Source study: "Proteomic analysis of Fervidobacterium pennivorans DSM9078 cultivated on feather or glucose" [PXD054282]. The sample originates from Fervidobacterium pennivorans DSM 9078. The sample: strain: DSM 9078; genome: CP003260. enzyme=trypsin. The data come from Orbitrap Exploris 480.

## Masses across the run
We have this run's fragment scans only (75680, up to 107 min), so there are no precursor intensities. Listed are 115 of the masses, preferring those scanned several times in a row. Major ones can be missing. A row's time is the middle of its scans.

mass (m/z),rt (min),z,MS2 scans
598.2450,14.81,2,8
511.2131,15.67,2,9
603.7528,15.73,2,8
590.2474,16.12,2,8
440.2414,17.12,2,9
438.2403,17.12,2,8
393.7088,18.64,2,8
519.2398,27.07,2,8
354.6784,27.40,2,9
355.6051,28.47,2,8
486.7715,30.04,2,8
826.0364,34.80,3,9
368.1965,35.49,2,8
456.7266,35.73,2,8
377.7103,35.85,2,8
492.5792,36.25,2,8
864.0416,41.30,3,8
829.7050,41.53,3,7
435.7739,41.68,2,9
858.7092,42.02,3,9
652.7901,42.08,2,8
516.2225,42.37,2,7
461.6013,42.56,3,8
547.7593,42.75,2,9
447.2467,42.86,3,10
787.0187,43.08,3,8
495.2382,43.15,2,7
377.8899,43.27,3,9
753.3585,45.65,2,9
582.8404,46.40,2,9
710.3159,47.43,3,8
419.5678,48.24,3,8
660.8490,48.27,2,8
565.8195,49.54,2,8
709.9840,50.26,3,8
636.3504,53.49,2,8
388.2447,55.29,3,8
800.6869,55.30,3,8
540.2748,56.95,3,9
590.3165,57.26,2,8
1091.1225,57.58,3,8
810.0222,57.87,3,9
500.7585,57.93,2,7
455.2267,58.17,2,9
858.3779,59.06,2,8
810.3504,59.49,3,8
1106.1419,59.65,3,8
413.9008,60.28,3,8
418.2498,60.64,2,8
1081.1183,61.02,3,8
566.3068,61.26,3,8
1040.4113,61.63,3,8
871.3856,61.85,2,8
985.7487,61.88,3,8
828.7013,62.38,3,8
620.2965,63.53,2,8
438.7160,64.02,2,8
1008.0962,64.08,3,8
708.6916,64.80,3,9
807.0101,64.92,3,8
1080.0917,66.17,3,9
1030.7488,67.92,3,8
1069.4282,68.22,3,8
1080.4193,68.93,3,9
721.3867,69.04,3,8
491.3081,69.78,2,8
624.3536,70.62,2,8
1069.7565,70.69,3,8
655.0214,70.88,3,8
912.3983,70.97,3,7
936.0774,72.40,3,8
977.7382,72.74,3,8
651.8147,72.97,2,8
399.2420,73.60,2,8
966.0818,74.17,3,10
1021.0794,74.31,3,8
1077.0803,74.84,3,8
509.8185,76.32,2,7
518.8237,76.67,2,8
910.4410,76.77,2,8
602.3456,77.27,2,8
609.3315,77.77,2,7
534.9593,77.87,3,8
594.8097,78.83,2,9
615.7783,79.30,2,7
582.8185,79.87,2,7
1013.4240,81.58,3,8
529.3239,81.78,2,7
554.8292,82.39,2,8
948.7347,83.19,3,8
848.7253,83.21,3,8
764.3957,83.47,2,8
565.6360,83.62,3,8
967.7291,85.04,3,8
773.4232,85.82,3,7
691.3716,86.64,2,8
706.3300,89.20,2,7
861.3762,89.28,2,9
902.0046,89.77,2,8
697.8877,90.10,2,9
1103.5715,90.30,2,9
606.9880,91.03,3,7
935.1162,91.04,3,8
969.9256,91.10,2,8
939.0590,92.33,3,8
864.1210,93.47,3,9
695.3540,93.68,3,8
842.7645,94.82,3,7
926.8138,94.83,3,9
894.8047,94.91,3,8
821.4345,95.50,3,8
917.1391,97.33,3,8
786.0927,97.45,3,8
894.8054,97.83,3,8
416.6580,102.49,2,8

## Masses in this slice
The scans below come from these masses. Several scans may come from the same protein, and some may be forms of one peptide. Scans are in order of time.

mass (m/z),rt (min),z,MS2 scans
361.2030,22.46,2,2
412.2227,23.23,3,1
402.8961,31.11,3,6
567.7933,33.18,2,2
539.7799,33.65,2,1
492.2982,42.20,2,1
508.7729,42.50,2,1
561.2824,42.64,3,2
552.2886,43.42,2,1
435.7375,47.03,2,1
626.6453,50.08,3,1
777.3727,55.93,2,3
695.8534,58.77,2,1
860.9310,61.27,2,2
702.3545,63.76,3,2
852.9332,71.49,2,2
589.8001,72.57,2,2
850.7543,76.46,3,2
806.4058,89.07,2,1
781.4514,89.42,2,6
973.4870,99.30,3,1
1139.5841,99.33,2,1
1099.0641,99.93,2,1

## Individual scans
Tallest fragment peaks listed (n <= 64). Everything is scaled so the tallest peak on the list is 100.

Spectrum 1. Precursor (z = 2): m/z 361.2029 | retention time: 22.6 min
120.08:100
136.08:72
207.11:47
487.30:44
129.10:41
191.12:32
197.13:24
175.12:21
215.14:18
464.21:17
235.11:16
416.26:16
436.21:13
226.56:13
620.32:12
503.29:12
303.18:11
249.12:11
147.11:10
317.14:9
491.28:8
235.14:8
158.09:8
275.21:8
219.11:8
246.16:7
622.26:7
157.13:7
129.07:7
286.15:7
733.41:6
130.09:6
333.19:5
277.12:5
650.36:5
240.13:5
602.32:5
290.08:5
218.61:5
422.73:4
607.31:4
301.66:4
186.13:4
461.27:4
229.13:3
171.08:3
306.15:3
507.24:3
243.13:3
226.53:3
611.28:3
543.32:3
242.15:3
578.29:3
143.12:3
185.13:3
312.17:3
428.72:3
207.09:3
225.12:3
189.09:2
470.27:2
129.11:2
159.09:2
Matched peaks: 175.12 -> y1 | 246.16 -> y2 | 303.18 -> y3 | 416.26 -> y4 | 487.30 -> y5 | 650.36 -> y6 | 235.11 -> b2 | 306.15 -> b3 | 158.09 -> y1-NH3 | 229.13 -> y2-NH3 | 286.15 -> y3-NH3 | 470.27 -> y5-NH3 | 207.11 -> a2 | 242.15 -> AIG internal | 129.11 -> imm(R) | 136.08 -> imm(Y)
Proposed peptide: AYAIGAR [95%]
From: NADH:ubiquinone oxidoreductase, NADH-binding (51 kD) subunit (Ferpe_0861, H9UBT2)

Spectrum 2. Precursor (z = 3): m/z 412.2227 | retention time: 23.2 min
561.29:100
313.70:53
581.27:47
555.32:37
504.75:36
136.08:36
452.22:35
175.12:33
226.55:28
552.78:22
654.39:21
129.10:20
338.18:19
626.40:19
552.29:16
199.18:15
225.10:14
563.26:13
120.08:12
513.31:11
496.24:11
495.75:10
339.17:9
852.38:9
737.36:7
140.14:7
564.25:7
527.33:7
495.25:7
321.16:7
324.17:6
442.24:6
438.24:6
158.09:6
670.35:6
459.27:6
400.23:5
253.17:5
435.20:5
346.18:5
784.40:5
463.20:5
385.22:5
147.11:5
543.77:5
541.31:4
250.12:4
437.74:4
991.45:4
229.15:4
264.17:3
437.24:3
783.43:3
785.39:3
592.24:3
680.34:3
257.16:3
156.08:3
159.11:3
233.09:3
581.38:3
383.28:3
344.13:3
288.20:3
Matched peaks: 175.12 -> y1 | 338.18 -> y2 | 452.22 -> y3 | 581.27 -> y4 | 680.34 -> y5 | 737.36 -> y6 | 852.38 -> y7 | 504.75 -> y8^2+ | 561.29 -> y9^2+ | 383.28 -> b3 | 555.32 -> b5 | 654.39 -> b6 | 783.43 -> b7 | 158.09 -> y1-NH3 | 321.16 -> y2-NH3 | 435.20 -> y3-NH3 | 563.26 -> y4-H2O | 564.25 -> y4-NH3 | 991.45 -> y8-NH3 | 496.24 -> y8-NH3^2+ | 552.29 -> y9-H2O^2+ | 552.78 -> y9-NH3^2+ | 199.18 -> a2 | 527.33 -> a5 | 626.40 -> a6 | 385.22 -> IRD internal | 442.24 -> IRDG internal | 136.08 -> imm(Y)
Proposed peptide: IIRDGVENYR [99%]
From: NADH:ubiquinone oxidoreductase, NADH-binding (51 kD) subunit (Ferpe_0861, H9UBT2)

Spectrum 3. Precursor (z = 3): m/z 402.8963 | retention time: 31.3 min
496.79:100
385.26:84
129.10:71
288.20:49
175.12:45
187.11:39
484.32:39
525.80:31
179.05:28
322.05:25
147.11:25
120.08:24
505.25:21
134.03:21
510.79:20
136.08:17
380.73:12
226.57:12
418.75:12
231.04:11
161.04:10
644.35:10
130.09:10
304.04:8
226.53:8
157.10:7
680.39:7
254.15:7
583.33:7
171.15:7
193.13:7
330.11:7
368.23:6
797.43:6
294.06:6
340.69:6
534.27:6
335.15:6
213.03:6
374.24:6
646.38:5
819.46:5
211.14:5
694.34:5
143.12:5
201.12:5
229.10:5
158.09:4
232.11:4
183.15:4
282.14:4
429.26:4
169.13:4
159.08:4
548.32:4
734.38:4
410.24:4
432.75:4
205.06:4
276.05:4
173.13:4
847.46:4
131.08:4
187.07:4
Matched peaks: 187.11 -> y2 | 797.43 -> y7 | 525.80 -> y9^2+ | 157.10 -> b2 | 380.73 -> b7^2+ | 429.26 -> b8^2+ | 510.79 -> b9^2+ | 646.38 -> b6-NH3 | 129.10 -> a2 | 136.08 -> imm(Y)
Proposed peptide: GVPRPRPPYPA [99%]
From: NADH:ubiquinone oxidoreductase, NADH-binding (51 kD) subunit (Ferpe_0861, H9UBT2)

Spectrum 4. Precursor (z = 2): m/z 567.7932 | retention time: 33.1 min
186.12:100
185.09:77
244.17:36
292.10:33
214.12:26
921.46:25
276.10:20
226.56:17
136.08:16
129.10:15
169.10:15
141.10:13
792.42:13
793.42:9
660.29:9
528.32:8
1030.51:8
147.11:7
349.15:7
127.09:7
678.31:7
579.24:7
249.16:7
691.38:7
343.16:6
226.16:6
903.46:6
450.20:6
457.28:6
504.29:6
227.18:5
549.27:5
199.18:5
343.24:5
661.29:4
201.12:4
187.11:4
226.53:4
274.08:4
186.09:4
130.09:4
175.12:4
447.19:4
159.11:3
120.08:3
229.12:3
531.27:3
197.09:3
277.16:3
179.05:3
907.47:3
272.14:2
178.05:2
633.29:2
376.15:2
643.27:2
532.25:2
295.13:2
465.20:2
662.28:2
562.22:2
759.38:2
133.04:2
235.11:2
Matched peaks: 147.11 -> y1 | 244.17 -> y2 | 343.24 -> y3 | 457.28 -> y4 | 528.32 -> y5 | 691.38 -> y6 | 792.42 -> y7 | 921.46 -> y8 | 214.12 -> b2 | 343.16 -> b3 | 678.31 -> b6 | 129.10 -> y1-H2O | 130.09 -> y1-NH3 | 226.16 -> y2-H2O | 903.46 -> y8-H2O | 197.09 -> b2-NH3 | 660.29 -> b6-H2O | 186.12 -> a2 | 201.12 -> VE-CO internal | 229.12 -> VE internal | 349.15 -> YAN internal | 450.20 -> TYAN internal | 465.20 -> ETYA internal | 136.08 -> imm(Y)
Proposed peptide: NVETYANVPK [99%]
From: NADH:ubiquinone oxidoreductase, NADH-binding (51 kD) subunit (Ferpe_0861, H9UBT2)

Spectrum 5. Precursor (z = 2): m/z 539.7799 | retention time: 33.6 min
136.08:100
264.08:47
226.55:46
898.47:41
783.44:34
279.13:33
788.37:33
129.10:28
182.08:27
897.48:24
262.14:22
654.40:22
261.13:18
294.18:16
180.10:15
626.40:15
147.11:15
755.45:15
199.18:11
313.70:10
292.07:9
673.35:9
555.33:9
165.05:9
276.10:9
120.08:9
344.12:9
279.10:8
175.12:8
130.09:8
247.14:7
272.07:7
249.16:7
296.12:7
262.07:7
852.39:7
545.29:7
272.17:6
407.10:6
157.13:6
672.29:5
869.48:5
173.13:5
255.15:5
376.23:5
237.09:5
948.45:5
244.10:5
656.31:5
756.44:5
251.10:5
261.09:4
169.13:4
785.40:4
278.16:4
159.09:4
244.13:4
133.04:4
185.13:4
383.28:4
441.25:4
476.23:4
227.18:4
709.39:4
Relative to scan 2, the neutral mass is about 156.10 Da lighter. Shared peaks include scan 2's b3, b5, b6 and b7. Shifted by that mass: scan 2's y2 to 182.08 (y1 here), y3 to 296.12 (y2 here).
Matched peaks: 182.08 -> y1 | 296.12 -> y2 | 852.39 -> y7 | 227.18 -> b2 | 383.28 -> b3 | 555.33 -> b5 | 654.40 -> b6 | 783.44 -> b7 | 897.48 -> b8 | 279.10 -> y2-NH3 | 948.45 -> y8-NH3 | 199.18 -> a2 | 626.40 -> a6 | 755.45 -> a7 | 869.48 -> a8 | 136.08 -> imm(Y)
Proposed peptide: IIRDGVENY [99%]
From: NADH:ubiquinone oxidoreductase, NADH-binding (51 kD) subunit (Ferpe_0861, H9UBT2)

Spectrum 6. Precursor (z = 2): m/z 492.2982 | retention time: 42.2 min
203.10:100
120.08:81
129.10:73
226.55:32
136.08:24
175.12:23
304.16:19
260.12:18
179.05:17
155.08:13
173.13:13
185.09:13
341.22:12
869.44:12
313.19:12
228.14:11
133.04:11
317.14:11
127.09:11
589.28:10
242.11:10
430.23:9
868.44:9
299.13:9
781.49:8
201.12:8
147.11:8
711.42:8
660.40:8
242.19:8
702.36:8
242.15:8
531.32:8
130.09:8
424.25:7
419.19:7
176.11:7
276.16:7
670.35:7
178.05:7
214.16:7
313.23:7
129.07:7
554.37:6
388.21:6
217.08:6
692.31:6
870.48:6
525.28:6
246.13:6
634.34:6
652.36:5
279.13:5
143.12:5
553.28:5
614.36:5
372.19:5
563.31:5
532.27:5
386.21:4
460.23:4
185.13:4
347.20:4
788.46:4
Matched peaks: 203.10 -> y2 | 260.12 -> y3 | 317.14 -> y4 | 430.23 -> y5 | 242.19 -> b2 | 313.23 -> b3 | 554.37 -> b5 | 781.49 -> b8 | 185.09 -> y2-H2O | 242.11 -> y3-H2O | 299.13 -> y4-H2O | 228.14 -> IGG internal | 313.19 -> AIQ internal
Proposed peptide: IKAIQIGGPS [99%]
From: NADH:ubiquinone oxidoreductase, NADH-binding (51 kD) subunit (Ferpe_0861, H9UBT2)

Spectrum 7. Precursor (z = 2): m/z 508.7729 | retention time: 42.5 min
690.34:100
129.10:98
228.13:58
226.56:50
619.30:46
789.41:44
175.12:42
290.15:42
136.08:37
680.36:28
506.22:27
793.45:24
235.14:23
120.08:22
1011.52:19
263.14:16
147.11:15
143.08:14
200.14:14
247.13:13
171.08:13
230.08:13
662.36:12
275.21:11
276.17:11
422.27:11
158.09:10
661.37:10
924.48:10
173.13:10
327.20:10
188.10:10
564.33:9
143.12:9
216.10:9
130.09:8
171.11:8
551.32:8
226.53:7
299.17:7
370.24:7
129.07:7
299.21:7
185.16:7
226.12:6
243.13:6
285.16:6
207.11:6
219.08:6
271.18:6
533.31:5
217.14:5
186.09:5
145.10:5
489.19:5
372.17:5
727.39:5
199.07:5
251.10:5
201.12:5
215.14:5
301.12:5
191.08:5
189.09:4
Matched peaks: 175.12 -> y1 | 290.15 -> y2 | 506.22 -> y4 | 619.30 -> y5 | 690.34 -> y6 | 789.41 -> y7 | 228.13 -> b3 | 327.20 -> b4 | 158.09 -> y1-NH3 | 489.19 -> y4-NH3 | 200.14 -> a3 | 299.21 -> a4
Proposed peptide: GGIVAITDDR [99%]
From: NADH:ubiquinone oxidoreductase, NADH-binding (51 kD) subunit (Ferpe_0861, H9UBT2)

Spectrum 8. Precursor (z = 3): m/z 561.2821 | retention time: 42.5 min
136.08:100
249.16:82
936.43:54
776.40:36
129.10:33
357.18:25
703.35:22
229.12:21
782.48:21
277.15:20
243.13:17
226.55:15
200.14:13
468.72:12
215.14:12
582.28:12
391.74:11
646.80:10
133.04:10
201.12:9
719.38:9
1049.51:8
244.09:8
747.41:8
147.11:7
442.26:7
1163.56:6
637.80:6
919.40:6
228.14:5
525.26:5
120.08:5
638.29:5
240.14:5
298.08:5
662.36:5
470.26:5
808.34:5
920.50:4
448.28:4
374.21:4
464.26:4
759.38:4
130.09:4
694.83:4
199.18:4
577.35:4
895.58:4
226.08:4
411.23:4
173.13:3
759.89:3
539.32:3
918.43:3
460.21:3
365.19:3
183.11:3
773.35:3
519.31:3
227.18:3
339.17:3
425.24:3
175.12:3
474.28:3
Matched peaks: 147.11 -> y1 | 474.28 -> y4 | 662.36 -> y6 | 719.38 -> y7 | 776.40 -> y8 | 936.43 -> y9 | 468.72 -> y9^2+ | 1049.51 -> y10 | 525.26 -> y10^2+ | 1163.56 -> y11 | 582.28 -> y11^2+ | 646.80 -> y12^2+ | 703.35 -> y13^2+ | 759.89 -> y14^2+ | 277.15 -> b2 | 129.10 -> y1-H2O | 130.09 -> y1-NH3 | 759.38 -> y8-NH3 | 918.43 -> y9-H2O | 919.40 -> y9-NH3 | 460.21 -> y9-NH3^2+ | 637.80 -> y12-H2O^2+ | 638.29 -> y12-NH3^2+ | 694.83 -> y13-NH3^2+ | 249.16 -> a2 | 199.18 -> IL-CO internal | 215.14 -> LE-CO internal | 226.08 -> EN-H2O internal | 227.18 -> IL internal | 243.13 -> LE internal | 244.09 -> EN internal | 339.17 -> LEN-H2O internal | 357.18 -> LEN internal | 470.26 -> ILEN internal | 133.04 -> imm(C(cam)) | 136.08 -> imm(Y)
Proposed peptide: YILENIC(+57.02)GGTSNGRK [99%]
From: NADH:ubiquinone oxidoreductase, NADH-binding (51 kD) subunit (Ferpe_0861, H9UBT2)
Another precursor seems to contribute: AGVHVLVEKPMALSTK, charge 3, m/z 560.66; its peaks: 228.14 -> b3 | 365.19 -> b4 | 464.26 -> b5 | 519.31 -> y5 | 577.35 -> b6 | 747.41 -> y7

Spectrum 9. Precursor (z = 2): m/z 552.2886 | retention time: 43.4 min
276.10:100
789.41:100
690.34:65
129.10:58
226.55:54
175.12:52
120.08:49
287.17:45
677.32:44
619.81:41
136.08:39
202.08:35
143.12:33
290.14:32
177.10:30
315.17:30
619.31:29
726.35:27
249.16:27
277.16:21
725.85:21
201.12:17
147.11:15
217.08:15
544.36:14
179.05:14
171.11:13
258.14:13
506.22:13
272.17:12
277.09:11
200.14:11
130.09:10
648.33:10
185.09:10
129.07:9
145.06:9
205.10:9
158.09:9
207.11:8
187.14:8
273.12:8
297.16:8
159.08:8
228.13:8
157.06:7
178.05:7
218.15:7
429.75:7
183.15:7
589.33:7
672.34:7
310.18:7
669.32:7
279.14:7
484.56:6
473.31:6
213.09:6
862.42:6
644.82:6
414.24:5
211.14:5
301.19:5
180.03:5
Relative to scan 7, this peptide measures about 87.03 Da heavier. The peaks in common include that scan's y1, y2, y4, y5, y6 and y7. Moved by the same mass: that scan's b3 to 315.17 (b4 here), b4 to 414.24 (b5 here).
Matched peaks: 175.12 -> y1 | 290.14 -> y2 | 506.22 -> y4 | 619.31 -> y5 | 690.34 -> y6 | 789.41 -> y7 | 145.06 -> b2 | 202.08 -> b3 | 315.17 -> b4 | 414.24 -> b5 | 158.09 -> y1-NH3 | 273.12 -> y2-NH3 | 297.16 -> b4-H2O | 287.17 -> a4 | 228.13 -> GGI internal
Proposed peptide: SGGIVAITDDR [99%]
From: NADH:ubiquinone oxidoreductase, NADH-binding (51 kD) subunit (Ferpe_0861, H9UBT2)

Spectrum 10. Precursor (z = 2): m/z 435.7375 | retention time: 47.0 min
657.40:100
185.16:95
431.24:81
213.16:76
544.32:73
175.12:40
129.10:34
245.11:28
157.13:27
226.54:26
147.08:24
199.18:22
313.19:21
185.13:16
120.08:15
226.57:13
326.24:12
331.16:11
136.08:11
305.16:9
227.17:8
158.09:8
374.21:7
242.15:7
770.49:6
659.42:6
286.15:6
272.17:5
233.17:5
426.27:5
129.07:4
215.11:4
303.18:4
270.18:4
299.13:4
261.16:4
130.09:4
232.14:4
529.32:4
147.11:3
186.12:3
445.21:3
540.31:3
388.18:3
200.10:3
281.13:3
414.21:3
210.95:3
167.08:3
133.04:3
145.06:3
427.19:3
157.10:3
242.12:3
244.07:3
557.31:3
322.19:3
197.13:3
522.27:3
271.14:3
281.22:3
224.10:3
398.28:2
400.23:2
Matched peaks: 147.08 -> y2 | 331.16 -> y4 | 388.18 -> y5 | 445.21 -> y6 | 185.13 -> b2 | 313.19 -> b3 | 426.27 -> b4 | 540.31 -> b6 | 129.07 -> y2-H2O | 427.19 -> y6-H2O | 157.13 -> a2 | 398.28 -> a4
Proposed peptide: AIQIGGPSGA [85%]
From: NADH:ubiquinone oxidoreductase, NADH-binding (51 kD) subunit (Ferpe_0861, H9UBT2)

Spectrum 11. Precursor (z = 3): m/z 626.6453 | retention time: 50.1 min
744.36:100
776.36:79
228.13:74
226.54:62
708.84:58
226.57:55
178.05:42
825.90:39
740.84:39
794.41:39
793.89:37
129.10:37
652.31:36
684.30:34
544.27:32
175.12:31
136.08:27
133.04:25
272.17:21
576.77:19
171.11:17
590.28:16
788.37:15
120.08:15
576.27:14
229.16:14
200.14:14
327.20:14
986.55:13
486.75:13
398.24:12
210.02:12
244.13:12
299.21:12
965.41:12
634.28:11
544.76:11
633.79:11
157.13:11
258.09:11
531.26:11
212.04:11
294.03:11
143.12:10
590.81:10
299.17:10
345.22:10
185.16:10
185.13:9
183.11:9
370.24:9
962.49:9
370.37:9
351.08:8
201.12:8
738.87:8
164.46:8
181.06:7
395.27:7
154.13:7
Relative to scan 7, this peptide measures about 861.38 Da heavier. Recurring here: scan 7's b3, b4 and y1.
Matched peaks: 175.12 -> y1 | 345.22 -> y3 | 576.27 -> y9^2+ | 684.30 -> y11^2+ | 740.84 -> y12^2+ | 776.36 -> y13^2+ | 825.90 -> y14^2+ | 228.13 -> b3 | 327.20 -> b4 | 398.24 -> b5 | 544.27 -> y9-CH4SO^2+ | 708.84 -> y12-CH4SO^2+ | 744.36 -> y13-CH4SO^2+ | 200.14 -> a3 | 299.21 -> a4 | 133.04 -> imm(C(cam)) | 576.77 -> y9^2+ isotope
Proposed peptide: GGIVAITDDRC(+57.02)M(+15.99)VEVAR [99%]
From: NADH:ubiquinone oxidoreductase, NADH-binding (51 kD) subunit (Ferpe_0861, H9UBT2)

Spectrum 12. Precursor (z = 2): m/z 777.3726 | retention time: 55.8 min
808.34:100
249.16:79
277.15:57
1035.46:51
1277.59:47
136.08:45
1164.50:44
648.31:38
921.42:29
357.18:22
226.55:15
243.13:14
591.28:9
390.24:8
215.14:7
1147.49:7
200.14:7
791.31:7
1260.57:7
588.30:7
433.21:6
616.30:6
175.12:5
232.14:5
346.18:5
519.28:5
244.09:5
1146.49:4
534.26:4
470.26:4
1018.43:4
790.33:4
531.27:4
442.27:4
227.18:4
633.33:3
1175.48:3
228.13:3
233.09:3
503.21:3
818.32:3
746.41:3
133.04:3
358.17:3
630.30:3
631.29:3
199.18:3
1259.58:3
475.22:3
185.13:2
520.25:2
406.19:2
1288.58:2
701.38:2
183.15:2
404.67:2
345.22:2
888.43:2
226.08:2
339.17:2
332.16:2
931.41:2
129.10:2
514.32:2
Compared with scan 8, this peptide measures about 128.09 Da lighter. The peaks in common include scan 8's b2. Moved by the same mass: that scan's y4 to 346.18 (y3 here), y6 to 534.26 (y5 here), y7 to 591.28 (y6 here), y8 to 648.31 (y7 here), y9 to 808.34 (y8 here).
Matched peaks: 175.12 -> y1 | 232.14 -> y2 | 346.18 -> y3 | 433.21 -> y4 | 534.26 -> y5 | 591.28 -> y6 | 648.31 -> y7 | 808.34 -> y8 | 404.67 -> y8^2+ | 921.42 -> y9 | 1035.46 -> y10 | 1164.50 -> y11 | 1277.59 -> y12 | 277.15 -> b2 | 390.24 -> b3 | 519.28 -> b4 | 633.33 -> b5 | 746.41 -> b6 | 630.30 -> y7-H2O | 790.33 -> y8-H2O | 791.31 -> y8-NH3 | 1018.43 -> y10-NH3 | 1146.49 -> y11-H2O | 1259.58 -> y12-H2O | 1260.57 -> y12-NH3 | 616.30 -> b5-NH3 | 888.43 -> b7-H2O | 249.16 -> a2 | 199.18 -> IL-CO internal | 200.14 -> NI-CO internal | 215.14 -> LE-CO internal | 226.08 -> EN-H2O internal | 227.18 -> IL internal | 228.13 -> NI internal | 243.13 -> LE internal | 244.09 -> EN internal | 339.17 -> LEN-H2O internal | 357.18 -> LEN internal | 133.04 -> imm(C(cam)) | 136.08 -> imm(Y)
Proposed peptide: YILENIC(+57.02)GGTSNGR [99%]
From: NADH:ubiquinone oxidoreductase, NADH-binding (51 kD) subunit (Ferpe_0861, H9UBT2)

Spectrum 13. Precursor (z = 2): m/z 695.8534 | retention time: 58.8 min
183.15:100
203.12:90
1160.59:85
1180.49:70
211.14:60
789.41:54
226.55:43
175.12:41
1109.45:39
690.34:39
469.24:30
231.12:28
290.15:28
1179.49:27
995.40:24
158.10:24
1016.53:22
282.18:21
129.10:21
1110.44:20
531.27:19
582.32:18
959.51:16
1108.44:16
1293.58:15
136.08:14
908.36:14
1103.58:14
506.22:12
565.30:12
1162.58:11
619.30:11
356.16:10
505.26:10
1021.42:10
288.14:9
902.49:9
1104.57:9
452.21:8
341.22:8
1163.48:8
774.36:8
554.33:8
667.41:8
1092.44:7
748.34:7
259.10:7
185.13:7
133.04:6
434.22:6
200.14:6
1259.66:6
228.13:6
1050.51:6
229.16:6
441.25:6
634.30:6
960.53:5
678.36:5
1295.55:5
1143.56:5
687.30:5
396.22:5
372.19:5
Compared with scan 9, this peptide measures about 287.13 Da heavier. The peaks in common include scan 9's y1, y2, y4, y5, y6 and y7.
Matched peaks: 175.12 -> y1 | 290.15 -> y2 | 506.22 -> y4 | 619.30 -> y5 | 690.34 -> y6 | 789.41 -> y7 | 902.49 -> y8 | 959.51 -> y9 | 1016.53 -> y10 | 1160.59 -> y12 | 1259.66 -> y13 | 231.12 -> b2 | 288.14 -> b3 | 1143.56 -> y12-NH3 | 203.12 -> a2 | 228.13 -> GGI internal | 259.10 -> GSGG internal | 341.22 -> GIVA internal
Proposed peptide: MVGSGGIVAITDDR [99%]
From: NADH:ubiquinone oxidoreductase, NADH-binding (51 kD) subunit (Ferpe_0861, H9UBT2)

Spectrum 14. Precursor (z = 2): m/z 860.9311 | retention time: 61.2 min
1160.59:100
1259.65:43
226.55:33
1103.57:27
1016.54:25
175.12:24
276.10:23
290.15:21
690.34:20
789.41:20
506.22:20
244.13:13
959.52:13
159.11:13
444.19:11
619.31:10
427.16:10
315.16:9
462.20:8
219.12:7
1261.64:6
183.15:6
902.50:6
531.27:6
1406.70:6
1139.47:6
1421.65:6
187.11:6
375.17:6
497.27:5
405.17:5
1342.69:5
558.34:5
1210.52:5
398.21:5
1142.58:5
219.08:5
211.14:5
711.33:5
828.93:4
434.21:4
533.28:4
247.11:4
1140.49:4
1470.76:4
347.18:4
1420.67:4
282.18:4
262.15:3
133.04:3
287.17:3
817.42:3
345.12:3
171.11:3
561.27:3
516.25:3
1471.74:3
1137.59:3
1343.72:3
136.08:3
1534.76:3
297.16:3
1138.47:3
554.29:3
Compared with scan 13, the neutral mass is about 330.16 Da heavier. Recurring here: scan 13's y5, y6, y7, y8, y9, y10, y12 and y13. Shifted by that mass: scan 13's b2 to 561.27 (b6 here).
Matched peaks: 175.12 -> y1 | 290.15 -> y2 | 405.17 -> y3 | 506.22 -> y4 | 619.31 -> y5 | 690.34 -> y6 | 789.41 -> y7 | 902.50 -> y8 | 959.52 -> y9 | 1016.54 -> y10 | 1103.57 -> y11 | 1160.59 -> y12 | 1259.65 -> y13 | 1406.70 -> y14 | 1534.76 -> y16 | 817.42 -> y17^2+ | 187.11 -> b2 | 244.13 -> b3 | 315.16 -> b4 | 462.20 -> b5 | 561.27 -> b6 | 1142.58 -> y12-H2O | 1342.69 -> y14-CH4SO | 1470.76 -> y16-CH4SO | 297.16 -> b4-H2O | 398.21 -> b5-CH4SO | 444.19 -> b5-H2O | 497.27 -> b6-CH4SO | 554.29 -> b7-CH4SO | 159.11 -> a2 | 287.17 -> a4 | 533.28 -> a6 | 828.93 -> parent-CH4SO^2+ | 171.11 -> GI internal | 219.08 -> AM(+15.99) internal | 219.12 -> M(+15.99)V-CO internal | 247.11 -> M(+15.99)V internal | 276.10 -> GAM(+15.99) internal | 375.17 -> VGAM(+15.99) internal
Proposed peptide: SVGAM(+15.99)VGSGGIVAITDDR [99%]
From: NADH:ubiquinone oxidoreductase, NADH-binding (51 kD) subunit (Ferpe_0861, H9UBT2)

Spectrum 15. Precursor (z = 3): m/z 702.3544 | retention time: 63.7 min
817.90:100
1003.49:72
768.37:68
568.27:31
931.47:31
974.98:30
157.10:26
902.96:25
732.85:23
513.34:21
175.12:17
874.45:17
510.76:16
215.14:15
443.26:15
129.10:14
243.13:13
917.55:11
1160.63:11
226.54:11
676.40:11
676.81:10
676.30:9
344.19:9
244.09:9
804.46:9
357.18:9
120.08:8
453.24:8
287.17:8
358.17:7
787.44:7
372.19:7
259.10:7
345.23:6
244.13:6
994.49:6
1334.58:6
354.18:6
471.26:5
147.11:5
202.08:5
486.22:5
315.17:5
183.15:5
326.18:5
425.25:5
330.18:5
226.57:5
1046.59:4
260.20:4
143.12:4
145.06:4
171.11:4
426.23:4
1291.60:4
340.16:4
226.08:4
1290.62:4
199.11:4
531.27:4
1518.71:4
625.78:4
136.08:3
Matched peaks: 175.12 -> y1 | 345.23 -> y3 | 287.17 -> y5^2+ | 510.76 -> y8^2+ | 568.27 -> y9^2+ | 625.78 -> y10^2+ | 676.30 -> y11^2+ | 732.85 -> y12^2+ | 768.37 -> y13^2+ | 817.90 -> y14^2+ | 874.45 -> y15^2+ | 902.96 -> y16^2+ | 931.47 -> y17^2+ | 974.98 -> y18^2+ | 1003.49 -> y19^2+ | 157.10 -> b2 | 244.13 -> b3 | 358.17 -> b5 | 471.26 -> b6 | 1334.58 -> y11-NH3 | 1518.71 -> y13-NH3 | 994.49 -> y19-H2O^2+ | 340.16 -> b5-H2O | 453.24 -> b6-H2O | 129.10 -> a2 | 330.18 -> a5 | 443.26 -> a6 | 143.12 -> GI-CO internal | 145.06 -> GS internal | 171.11 -> GI internal | 202.08 -> GSG internal | 215.14 -> IT internal | 259.10 -> GSGG internal | 315.17 -> SGGI internal | 676.81 -> y11^2+ isotope
Proposed peptide: VGSGGIVAITDDRC(+57.02)MVEVAR [99%]
From: NADH:ubiquinone oxidoreductase, NADH-binding (51 kD) subunit (Ferpe_0861, H9UBT2)

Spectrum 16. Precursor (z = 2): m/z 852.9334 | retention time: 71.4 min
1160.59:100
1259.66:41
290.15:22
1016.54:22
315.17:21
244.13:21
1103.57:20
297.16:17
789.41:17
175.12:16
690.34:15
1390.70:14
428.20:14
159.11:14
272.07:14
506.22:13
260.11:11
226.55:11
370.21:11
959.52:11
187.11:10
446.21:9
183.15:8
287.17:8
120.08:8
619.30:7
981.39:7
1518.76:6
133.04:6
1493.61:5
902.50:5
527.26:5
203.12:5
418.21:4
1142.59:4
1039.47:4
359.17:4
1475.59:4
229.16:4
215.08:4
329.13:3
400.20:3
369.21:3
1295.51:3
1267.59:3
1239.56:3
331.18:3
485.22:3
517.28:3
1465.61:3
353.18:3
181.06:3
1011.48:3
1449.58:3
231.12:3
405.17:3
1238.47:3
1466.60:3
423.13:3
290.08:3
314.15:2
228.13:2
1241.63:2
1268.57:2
Against scan 14, the neutral mass is about 16.00 Da lighter. Recurring here: scan 14's y6, y7, y8, y9, y10, y11, y12 and y13. Shifted by that mass: scan 14's b5 to 446.21, y14 to 1390.70, y16 to 1518.76.
Matched peaks: 175.12 -> y1 | 290.15 -> y2 | 405.17 -> y3 | 506.22 -> y4 | 619.30 -> y5 | 690.34 -> y6 | 789.41 -> y7 | 902.50 -> y8 | 959.52 -> y9 | 1016.54 -> y10 | 1103.57 -> y11 | 1160.59 -> y12 | 1259.66 -> y13 | 1390.70 -> y14 | 1518.76 -> y16 | 187.11 -> b2 | 244.13 -> b3 | 315.17 -> b4 | 446.21 -> b5 | 1142.59 -> y12-H2O | 297.16 -> b4-H2O | 428.20 -> b5-H2O | 527.26 -> b6-H2O | 159.11 -> a2 | 287.17 -> a4 | 418.21 -> a5 | 203.12 -> MV-CO internal | 228.13 -> VGA internal | 231.12 -> MV internal | 260.11 -> GAM internal | 359.17 -> VGAM internal
Proposed peptide: SVGAMVGSGGIVAITDDR [99%]
From: NADH:ubiquinone oxidoreductase, NADH-binding (51 kD) subunit (Ferpe_0861, H9UBT2)

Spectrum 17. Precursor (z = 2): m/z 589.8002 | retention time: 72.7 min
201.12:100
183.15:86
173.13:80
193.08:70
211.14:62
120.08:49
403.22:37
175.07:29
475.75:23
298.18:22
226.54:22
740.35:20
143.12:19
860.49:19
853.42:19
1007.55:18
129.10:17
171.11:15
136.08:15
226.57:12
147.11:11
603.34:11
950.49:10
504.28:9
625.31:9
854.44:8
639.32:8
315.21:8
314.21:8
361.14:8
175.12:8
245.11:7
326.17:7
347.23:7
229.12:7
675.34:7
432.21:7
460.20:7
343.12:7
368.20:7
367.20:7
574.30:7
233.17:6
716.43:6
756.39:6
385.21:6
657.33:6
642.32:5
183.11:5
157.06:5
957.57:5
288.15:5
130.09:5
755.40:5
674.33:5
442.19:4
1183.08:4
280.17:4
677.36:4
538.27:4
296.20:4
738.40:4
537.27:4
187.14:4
Matched peaks: 147.11 -> y1 | 347.23 -> y3 | 625.31 -> y5 | 740.35 -> y6 | 853.42 -> y7 | 950.49 -> y8 | 475.75 -> y8^2+ | 229.12 -> b2 | 326.17 -> b3 | 129.10 -> y1-H2O | 130.09 -> y1-NH3 | 201.12 -> a2 | 298.18 -> a3 | 136.08 -> imm(Y)
Proposed peptide: DLPLDYDSLK [90%]
From: NADH:ubiquinone oxidoreductase, NADH-binding (51 kD) subunit (Ferpe_0861, H9UBT2)

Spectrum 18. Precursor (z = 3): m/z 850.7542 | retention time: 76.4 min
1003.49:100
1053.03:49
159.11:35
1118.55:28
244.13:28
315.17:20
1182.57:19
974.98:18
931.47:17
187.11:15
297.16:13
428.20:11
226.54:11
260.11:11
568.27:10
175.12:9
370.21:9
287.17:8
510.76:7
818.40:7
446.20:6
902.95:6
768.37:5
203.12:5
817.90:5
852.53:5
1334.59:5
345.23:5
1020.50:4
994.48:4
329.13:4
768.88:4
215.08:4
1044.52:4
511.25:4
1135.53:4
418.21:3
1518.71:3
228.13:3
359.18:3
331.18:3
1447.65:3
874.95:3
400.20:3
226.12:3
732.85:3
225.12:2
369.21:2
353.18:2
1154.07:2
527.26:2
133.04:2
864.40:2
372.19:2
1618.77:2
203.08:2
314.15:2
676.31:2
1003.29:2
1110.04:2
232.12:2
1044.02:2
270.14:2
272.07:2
Relative to scan 15, the neutral mass is about 445.20 Da heavier. Shared peaks include that scan's y11^2+, y12^2+, y13^2+, y14^2+, y16^2+, y17^2+, y18^2+ and y19^2+.
Matched peaks: 175.12 -> y1 | 345.23 -> y3 | 287.17 -> y5^2+ | 864.40 -> y7 | 1020.50 -> y8 | 510.76 -> y8^2+ | 1135.53 -> y9 | 568.27 -> y9^2+ | 676.31 -> y11^2+ | 732.85 -> y12^2+ | 768.37 -> y13^2+ | 817.90 -> y14^2+ | 902.95 -> y16^2+ | 931.47 -> y17^2+ | 974.98 -> y18^2+ | 1003.49 -> y19^2+ | 1053.03 -> y20^2+ | 1118.55 -> y21^2+ | 1154.07 -> y22^2+ | 1182.57 -> y23^2+ | 187.11 -> b2 | 244.13 -> b3 | 315.17 -> b4 | 446.20 -> b5 | 1334.59 -> y11-NH3 | 1447.65 -> y12-NH3 | 1518.71 -> y13-NH3 | 994.48 -> y19-H2O^2+ | 1044.02 -> y20-H2O^2+ | 1044.52 -> y20-NH3^2+ | 1110.04 -> y21-NH3^2+ | 226.12 -> b3-H2O | 297.16 -> b4-H2O | 428.20 -> b5-H2O | 527.26 -> b6-H2O | 159.11 -> a2 | 418.21 -> a5 | 203.08 -> AM internal | 228.13 -> VGA internal | 260.11 -> GAM internal | 359.18 -> VGAM internal | 133.04 -> imm(C(cam)) | 818.40 -> y14^2+ isotope
Proposed peptide: SVGAMVGSGGIVAITDDRC(+57.02)MVEVAR [99%]
From: NADH:ubiquinone oxidoreductase, NADH-binding (51 kD) subunit (Ferpe_0861, H9UBT2)

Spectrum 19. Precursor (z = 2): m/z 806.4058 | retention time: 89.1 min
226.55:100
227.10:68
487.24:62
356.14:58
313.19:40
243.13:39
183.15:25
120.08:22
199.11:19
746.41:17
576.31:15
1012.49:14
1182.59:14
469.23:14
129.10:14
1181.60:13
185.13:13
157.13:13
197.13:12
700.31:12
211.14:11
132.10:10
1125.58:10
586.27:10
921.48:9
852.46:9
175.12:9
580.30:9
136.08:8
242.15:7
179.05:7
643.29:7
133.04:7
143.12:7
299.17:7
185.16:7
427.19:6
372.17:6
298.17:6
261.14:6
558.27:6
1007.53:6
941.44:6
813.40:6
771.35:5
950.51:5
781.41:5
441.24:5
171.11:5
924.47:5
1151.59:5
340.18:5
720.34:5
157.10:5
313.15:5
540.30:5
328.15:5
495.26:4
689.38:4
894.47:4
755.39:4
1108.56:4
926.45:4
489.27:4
Matched peaks: 132.10 -> y1 | 261.14 -> y2 | 487.24 -> y4 | 185.13 -> b2 | 313.19 -> b3 | 852.46 -> b10 | 1012.49 -> b11 | 243.13 -> y2-H2O | 372.17 -> y3-H2O | 469.23 -> y4-H2O | 157.13 -> a2 | 299.17 -> QIG internal | 356.14 -> PEE internal | 133.04 -> imm(C(cam))
Proposed peptide: AIQIGGPSGAC(+57.02)LPEEL [99%]
From: NADH:ubiquinone oxidoreductase, NADH-binding (51 kD) subunit (Ferpe_0861, H9UBT2)

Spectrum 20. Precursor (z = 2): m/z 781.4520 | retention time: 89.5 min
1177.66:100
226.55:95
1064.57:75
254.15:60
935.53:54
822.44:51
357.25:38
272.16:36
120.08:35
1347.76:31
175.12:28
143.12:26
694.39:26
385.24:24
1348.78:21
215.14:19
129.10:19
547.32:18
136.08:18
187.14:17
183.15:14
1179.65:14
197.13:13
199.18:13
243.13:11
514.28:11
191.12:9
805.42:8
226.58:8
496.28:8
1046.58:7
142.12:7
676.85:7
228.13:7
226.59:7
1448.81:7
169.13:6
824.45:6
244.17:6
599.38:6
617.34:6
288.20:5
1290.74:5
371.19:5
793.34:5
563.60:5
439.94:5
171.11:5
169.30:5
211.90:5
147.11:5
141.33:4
Matched peaks: 175.12 -> y1 | 288.20 -> y2 | 547.32 -> y5 | 694.39 -> y6 | 822.44 -> y7 | 935.53 -> y8 | 1064.57 -> y9 | 1177.66 -> y10 | 1290.74 -> y11 | 1347.76 -> y12 | 1448.81 -> y13 | 215.14 -> b2 | 272.16 -> b3 | 385.24 -> b4 | 805.42 -> y7-NH3 | 197.13 -> b2-H2O | 254.15 -> b3-H2O | 187.14 -> a2 | 244.17 -> a3 | 357.25 -> a4 | 143.12 -> GI-CO internal | 171.11 -> GI internal | 243.13 -> IE internal | 371.19 -> EIQ internal | 120.08 -> imm(F)
Proposed peptide: LTGIIEIQFGTTIR [99%]
From: NADH:ubiquinone oxidoreductase, NADH-binding (51 kD) subunit (Ferpe_0861, H9UBT2)

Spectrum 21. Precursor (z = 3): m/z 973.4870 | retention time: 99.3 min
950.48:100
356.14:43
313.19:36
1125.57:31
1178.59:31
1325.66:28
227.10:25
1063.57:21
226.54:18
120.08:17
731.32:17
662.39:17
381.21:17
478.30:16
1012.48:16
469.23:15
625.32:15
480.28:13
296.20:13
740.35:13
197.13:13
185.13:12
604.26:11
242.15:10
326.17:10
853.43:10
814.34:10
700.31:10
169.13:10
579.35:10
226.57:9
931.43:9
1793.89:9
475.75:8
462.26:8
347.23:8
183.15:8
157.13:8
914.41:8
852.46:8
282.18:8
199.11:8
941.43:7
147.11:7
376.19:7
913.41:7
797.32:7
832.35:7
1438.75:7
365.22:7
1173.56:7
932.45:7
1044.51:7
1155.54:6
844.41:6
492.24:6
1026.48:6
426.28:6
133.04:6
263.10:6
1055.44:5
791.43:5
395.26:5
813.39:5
Compared with scan 19, the neutral mass is about 1306.64 Da heavier. Shared peaks include that scan's b2, b3, b10 and b11. Moved by the same mass: scan 19's y1 to 1438.75 (y12 here), y4 to 1793.89 (y15 here).
Matched peaks: 147.11 -> y1 | 347.23 -> y3 | 462.26 -> y4 | 625.32 -> y5 | 740.35 -> y6 | 853.43 -> y7 | 950.48 -> y8 | 475.75 -> y8^2+ | 1063.57 -> y9 | 1178.59 -> y10 | 1325.66 -> y11 | 1438.75 -> y12 | 1793.89 -> y15 | 185.13 -> b2 | 313.19 -> b3 | 852.46 -> b10 | 1012.48 -> b11 | 1125.57 -> b12 | 157.13 -> a2 | 199.11 -> PE-CO internal | 227.10 -> PE internal | 242.15 -> IQ internal | 263.10 -> FD internal | 326.17 -> DLP internal | 356.14 -> PEE internal | 376.19 -> LFD internal | 469.23 -> LPEE internal | 604.26 -> PLDYD internal | 731.32 -> PEELFD internal | 120.08 -> imm(F) | 133.04 -> imm(C(cam))
Proposed peptide: AIQIGGPSGAC(+57.02)LPEELFDLPLDYDSLK [99%]
From: NADH:ubiquinone oxidoreductase, NADH-binding (51 kD) subunit (Ferpe_0861, H9UBT2)

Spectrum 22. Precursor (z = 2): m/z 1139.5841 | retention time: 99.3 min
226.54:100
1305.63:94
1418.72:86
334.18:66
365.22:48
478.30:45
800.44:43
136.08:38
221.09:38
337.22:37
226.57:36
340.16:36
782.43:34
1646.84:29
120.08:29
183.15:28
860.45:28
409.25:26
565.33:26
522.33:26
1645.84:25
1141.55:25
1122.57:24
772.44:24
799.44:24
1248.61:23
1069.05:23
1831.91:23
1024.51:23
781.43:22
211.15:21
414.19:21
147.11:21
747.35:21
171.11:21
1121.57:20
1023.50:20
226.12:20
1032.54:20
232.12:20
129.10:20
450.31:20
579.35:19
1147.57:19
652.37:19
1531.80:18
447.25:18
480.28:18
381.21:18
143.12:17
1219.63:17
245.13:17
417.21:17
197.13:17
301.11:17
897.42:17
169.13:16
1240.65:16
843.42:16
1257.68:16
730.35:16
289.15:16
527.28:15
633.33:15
Matched peaks: 147.11 -> y1 | 409.25 -> y3 | 522.33 -> y4 | 1032.54 -> y8 | 1147.57 -> y9 | 1248.61 -> y10 | 1305.63 -> y11 | 1418.72 -> y12 | 1531.80 -> y13 | 1645.84 -> y14 | 1831.91 -> y16 | 221.09 -> b2 | 334.18 -> b3 | 633.33 -> b6 | 860.45 -> b8 | 129.10 -> y1-H2O | 730.35 -> b7-NH3 | 843.42 -> b8-NH3 | 301.11 -> GEN internal | 120.08 -> imm(F) | 136.08 -> imm(Y) | 1646.84 -> y14 isotope
Proposed peptide: YGLLGENILGTDFSFELYVK [99%]
From: NADH:ubiquinone oxidoreductase, NADH-binding (51 kD) subunit (Ferpe_0861, H9UBT2)

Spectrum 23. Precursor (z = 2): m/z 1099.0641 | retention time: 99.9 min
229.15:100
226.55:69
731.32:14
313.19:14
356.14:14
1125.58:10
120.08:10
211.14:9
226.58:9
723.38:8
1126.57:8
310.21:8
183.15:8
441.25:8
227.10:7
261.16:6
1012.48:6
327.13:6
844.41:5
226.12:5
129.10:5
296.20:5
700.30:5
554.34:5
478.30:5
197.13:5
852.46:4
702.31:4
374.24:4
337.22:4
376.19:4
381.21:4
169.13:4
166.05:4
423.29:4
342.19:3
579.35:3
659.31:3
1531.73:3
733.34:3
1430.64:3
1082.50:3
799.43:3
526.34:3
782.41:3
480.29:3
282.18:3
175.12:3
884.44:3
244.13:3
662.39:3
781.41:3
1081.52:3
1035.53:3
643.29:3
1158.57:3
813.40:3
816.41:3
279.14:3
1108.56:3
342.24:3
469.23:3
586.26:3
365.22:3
Relative to scan 19, the neutral mass is about 585.32 Da heavier. Recurring here: that scan's b3, b10 and b11.
Matched peaks: 229.15 -> y2 | 342.24 -> y3 | 313.19 -> b3 | 781.41 -> b9 | 852.46 -> b10 | 1012.48 -> b11 | 1125.58 -> b12 | 211.14 -> y2-H2O | 1108.56 -> b12-NH3 | 356.14 -> PEE internal | 376.19 -> LFD internal | 469.23 -> LPEE internal | 586.26 -> PSGAC(+57.02)L internal | 731.32 -> PEELFD internal | 120.08 -> imm(F)
Proposed peptide: AIQIGGPSGAC(+57.02)LPEELFDLPL [90%]
From: NADH:ubiquinone oxidoreductase, NADH-binding (51 kD) subunit (Ferpe_0861, H9UBT2)

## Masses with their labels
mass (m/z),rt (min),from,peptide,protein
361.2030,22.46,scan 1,AYAIGAR,"NADH:ubiquinone oxidoreductase, NADH-binding (51 kD) subunit (H9UBT2)"
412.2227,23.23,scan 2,IIRDGVENYR,"NADH:ubiquinone oxidoreductase, NADH-binding (51 kD) subunit (H9UBT2)"
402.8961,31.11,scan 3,GVPRPRPPYPA,"NADH:ubiquinone oxidoreductase, NADH-binding (51 kD) subunit (H9UBT2)"
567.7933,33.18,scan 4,NVETYANVPK,"NADH:ubiquinone oxidoreductase, NADH-binding (51 kD) subunit (H9UBT2)"
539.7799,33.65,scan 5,IIRDGVENY,"NADH:ubiquinone oxidoreductase, NADH-binding (51 kD) subunit (H9UBT2)"
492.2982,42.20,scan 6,IKAIQIGGPS,"NADH:ubiquinone oxidoreductase, NADH-binding (51 kD) subunit (H9UBT2)"
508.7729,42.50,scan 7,GGIVAITDDR,"NADH:ubiquinone oxidoreductase, NADH-binding (51 kD) subunit (H9UBT2)"
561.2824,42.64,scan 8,YILENIC(+57.02)GGTSNGRK,"NADH:ubiquinone oxidoreductase, NADH-binding (51 kD) subunit (H9UBT2)"
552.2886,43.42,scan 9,SGGIVAITDDR,"NADH:ubiquinone oxidoreductase, NADH-binding (51 kD) subunit (H9UBT2)"
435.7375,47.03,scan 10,AIQIGGPSGA,"NADH:ubiquinone oxidoreductase, NADH-binding (51 kD) subunit (H9UBT2)"
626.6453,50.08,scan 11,GGIVAITDDRC(+57.02)M(+15.99)VEVAR,"NADH:ubiquinone oxidoreductase, NADH-binding (51 kD) subunit (H9UBT2)"
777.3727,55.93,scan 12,YILENIC(+57.02)GGTSNGR,"NADH:ubiquinone oxidoreductase, NADH-binding (51 kD) subunit (H9UBT2)"
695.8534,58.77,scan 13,MVGSGGIVAITDDR,"NADH:ubiquinone oxidoreductase, NADH-binding (51 kD) subunit (H9UBT2)"
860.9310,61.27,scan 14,SVGAM(+15.99)VGSGGIVAITDDR,"NADH:ubiquinone oxidoreductase, NADH-binding (51 kD) subunit (H9UBT2)"
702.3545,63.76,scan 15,VGSGGIVAITDDRC(+57.02)MVEVAR,"NADH:ubiquinone oxidoreductase, NADH-binding (51 kD) subunit (H9UBT2)"
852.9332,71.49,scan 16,SVGAMVGSGGIVAITDDR,"NADH:ubiquinone oxidoreductase, NADH-binding (51 kD) subunit (H9UBT2)"
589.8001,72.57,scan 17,DLPLDYDSLK,"NADH:ubiquinone oxidoreductase, NADH-binding (51 kD) subunit (H9UBT2)"
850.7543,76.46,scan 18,SVGAMVGSGGIVAITDDRC(+57.02)MVEVAR,"NADH:ubiquinone oxidoreductase, NADH-binding (51 kD) subunit (H9UBT2)"
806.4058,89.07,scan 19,AIQIGGPSGAC(+57.02)LPEEL,"NADH:ubiquinone oxidoreductase, NADH-binding (51 kD) subunit (H9UBT2)"
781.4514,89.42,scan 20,LTGIIEIQFGTTIR,"NADH:ubiquinone oxidoreductase, NADH-binding (51 kD) subunit (H9UBT2)"
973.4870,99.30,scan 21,AIQIGGPSGAC(+57.02)LPEELFDLPLDYDSLK,"NADH:ubiquinone oxidoreductase, NADH-binding (51 kD) subunit (H9UBT2)"
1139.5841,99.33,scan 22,YGLLGENILGTDFSFELYVK,"NADH:ubiquinone oxidoreductase, NADH-binding (51 kD) subunit (H9UBT2)"
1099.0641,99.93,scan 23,AIQIGGPSGAC(+57.02)LPEELFDLPL,"NADH:ubiquinone oxidoreductase, NADH-binding (51 kD) subunit (H9UBT2)"

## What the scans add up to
- Scans 1, 2, 3, 4, 5, 6, 7, 8, 9, 10, 11, 12, 13, 14, 15, 16, 17, 18, 19, 20, 21, 22 and 23: 22 peptides of NADH:ubiquinone oxidoreductase, NADH-binding (51 kD) subunit (Ferpe_0861, H9UBT2). These scans cover residues 261-267, 294-313, 336-346, 359-378 and 399-481 of its 634 residues.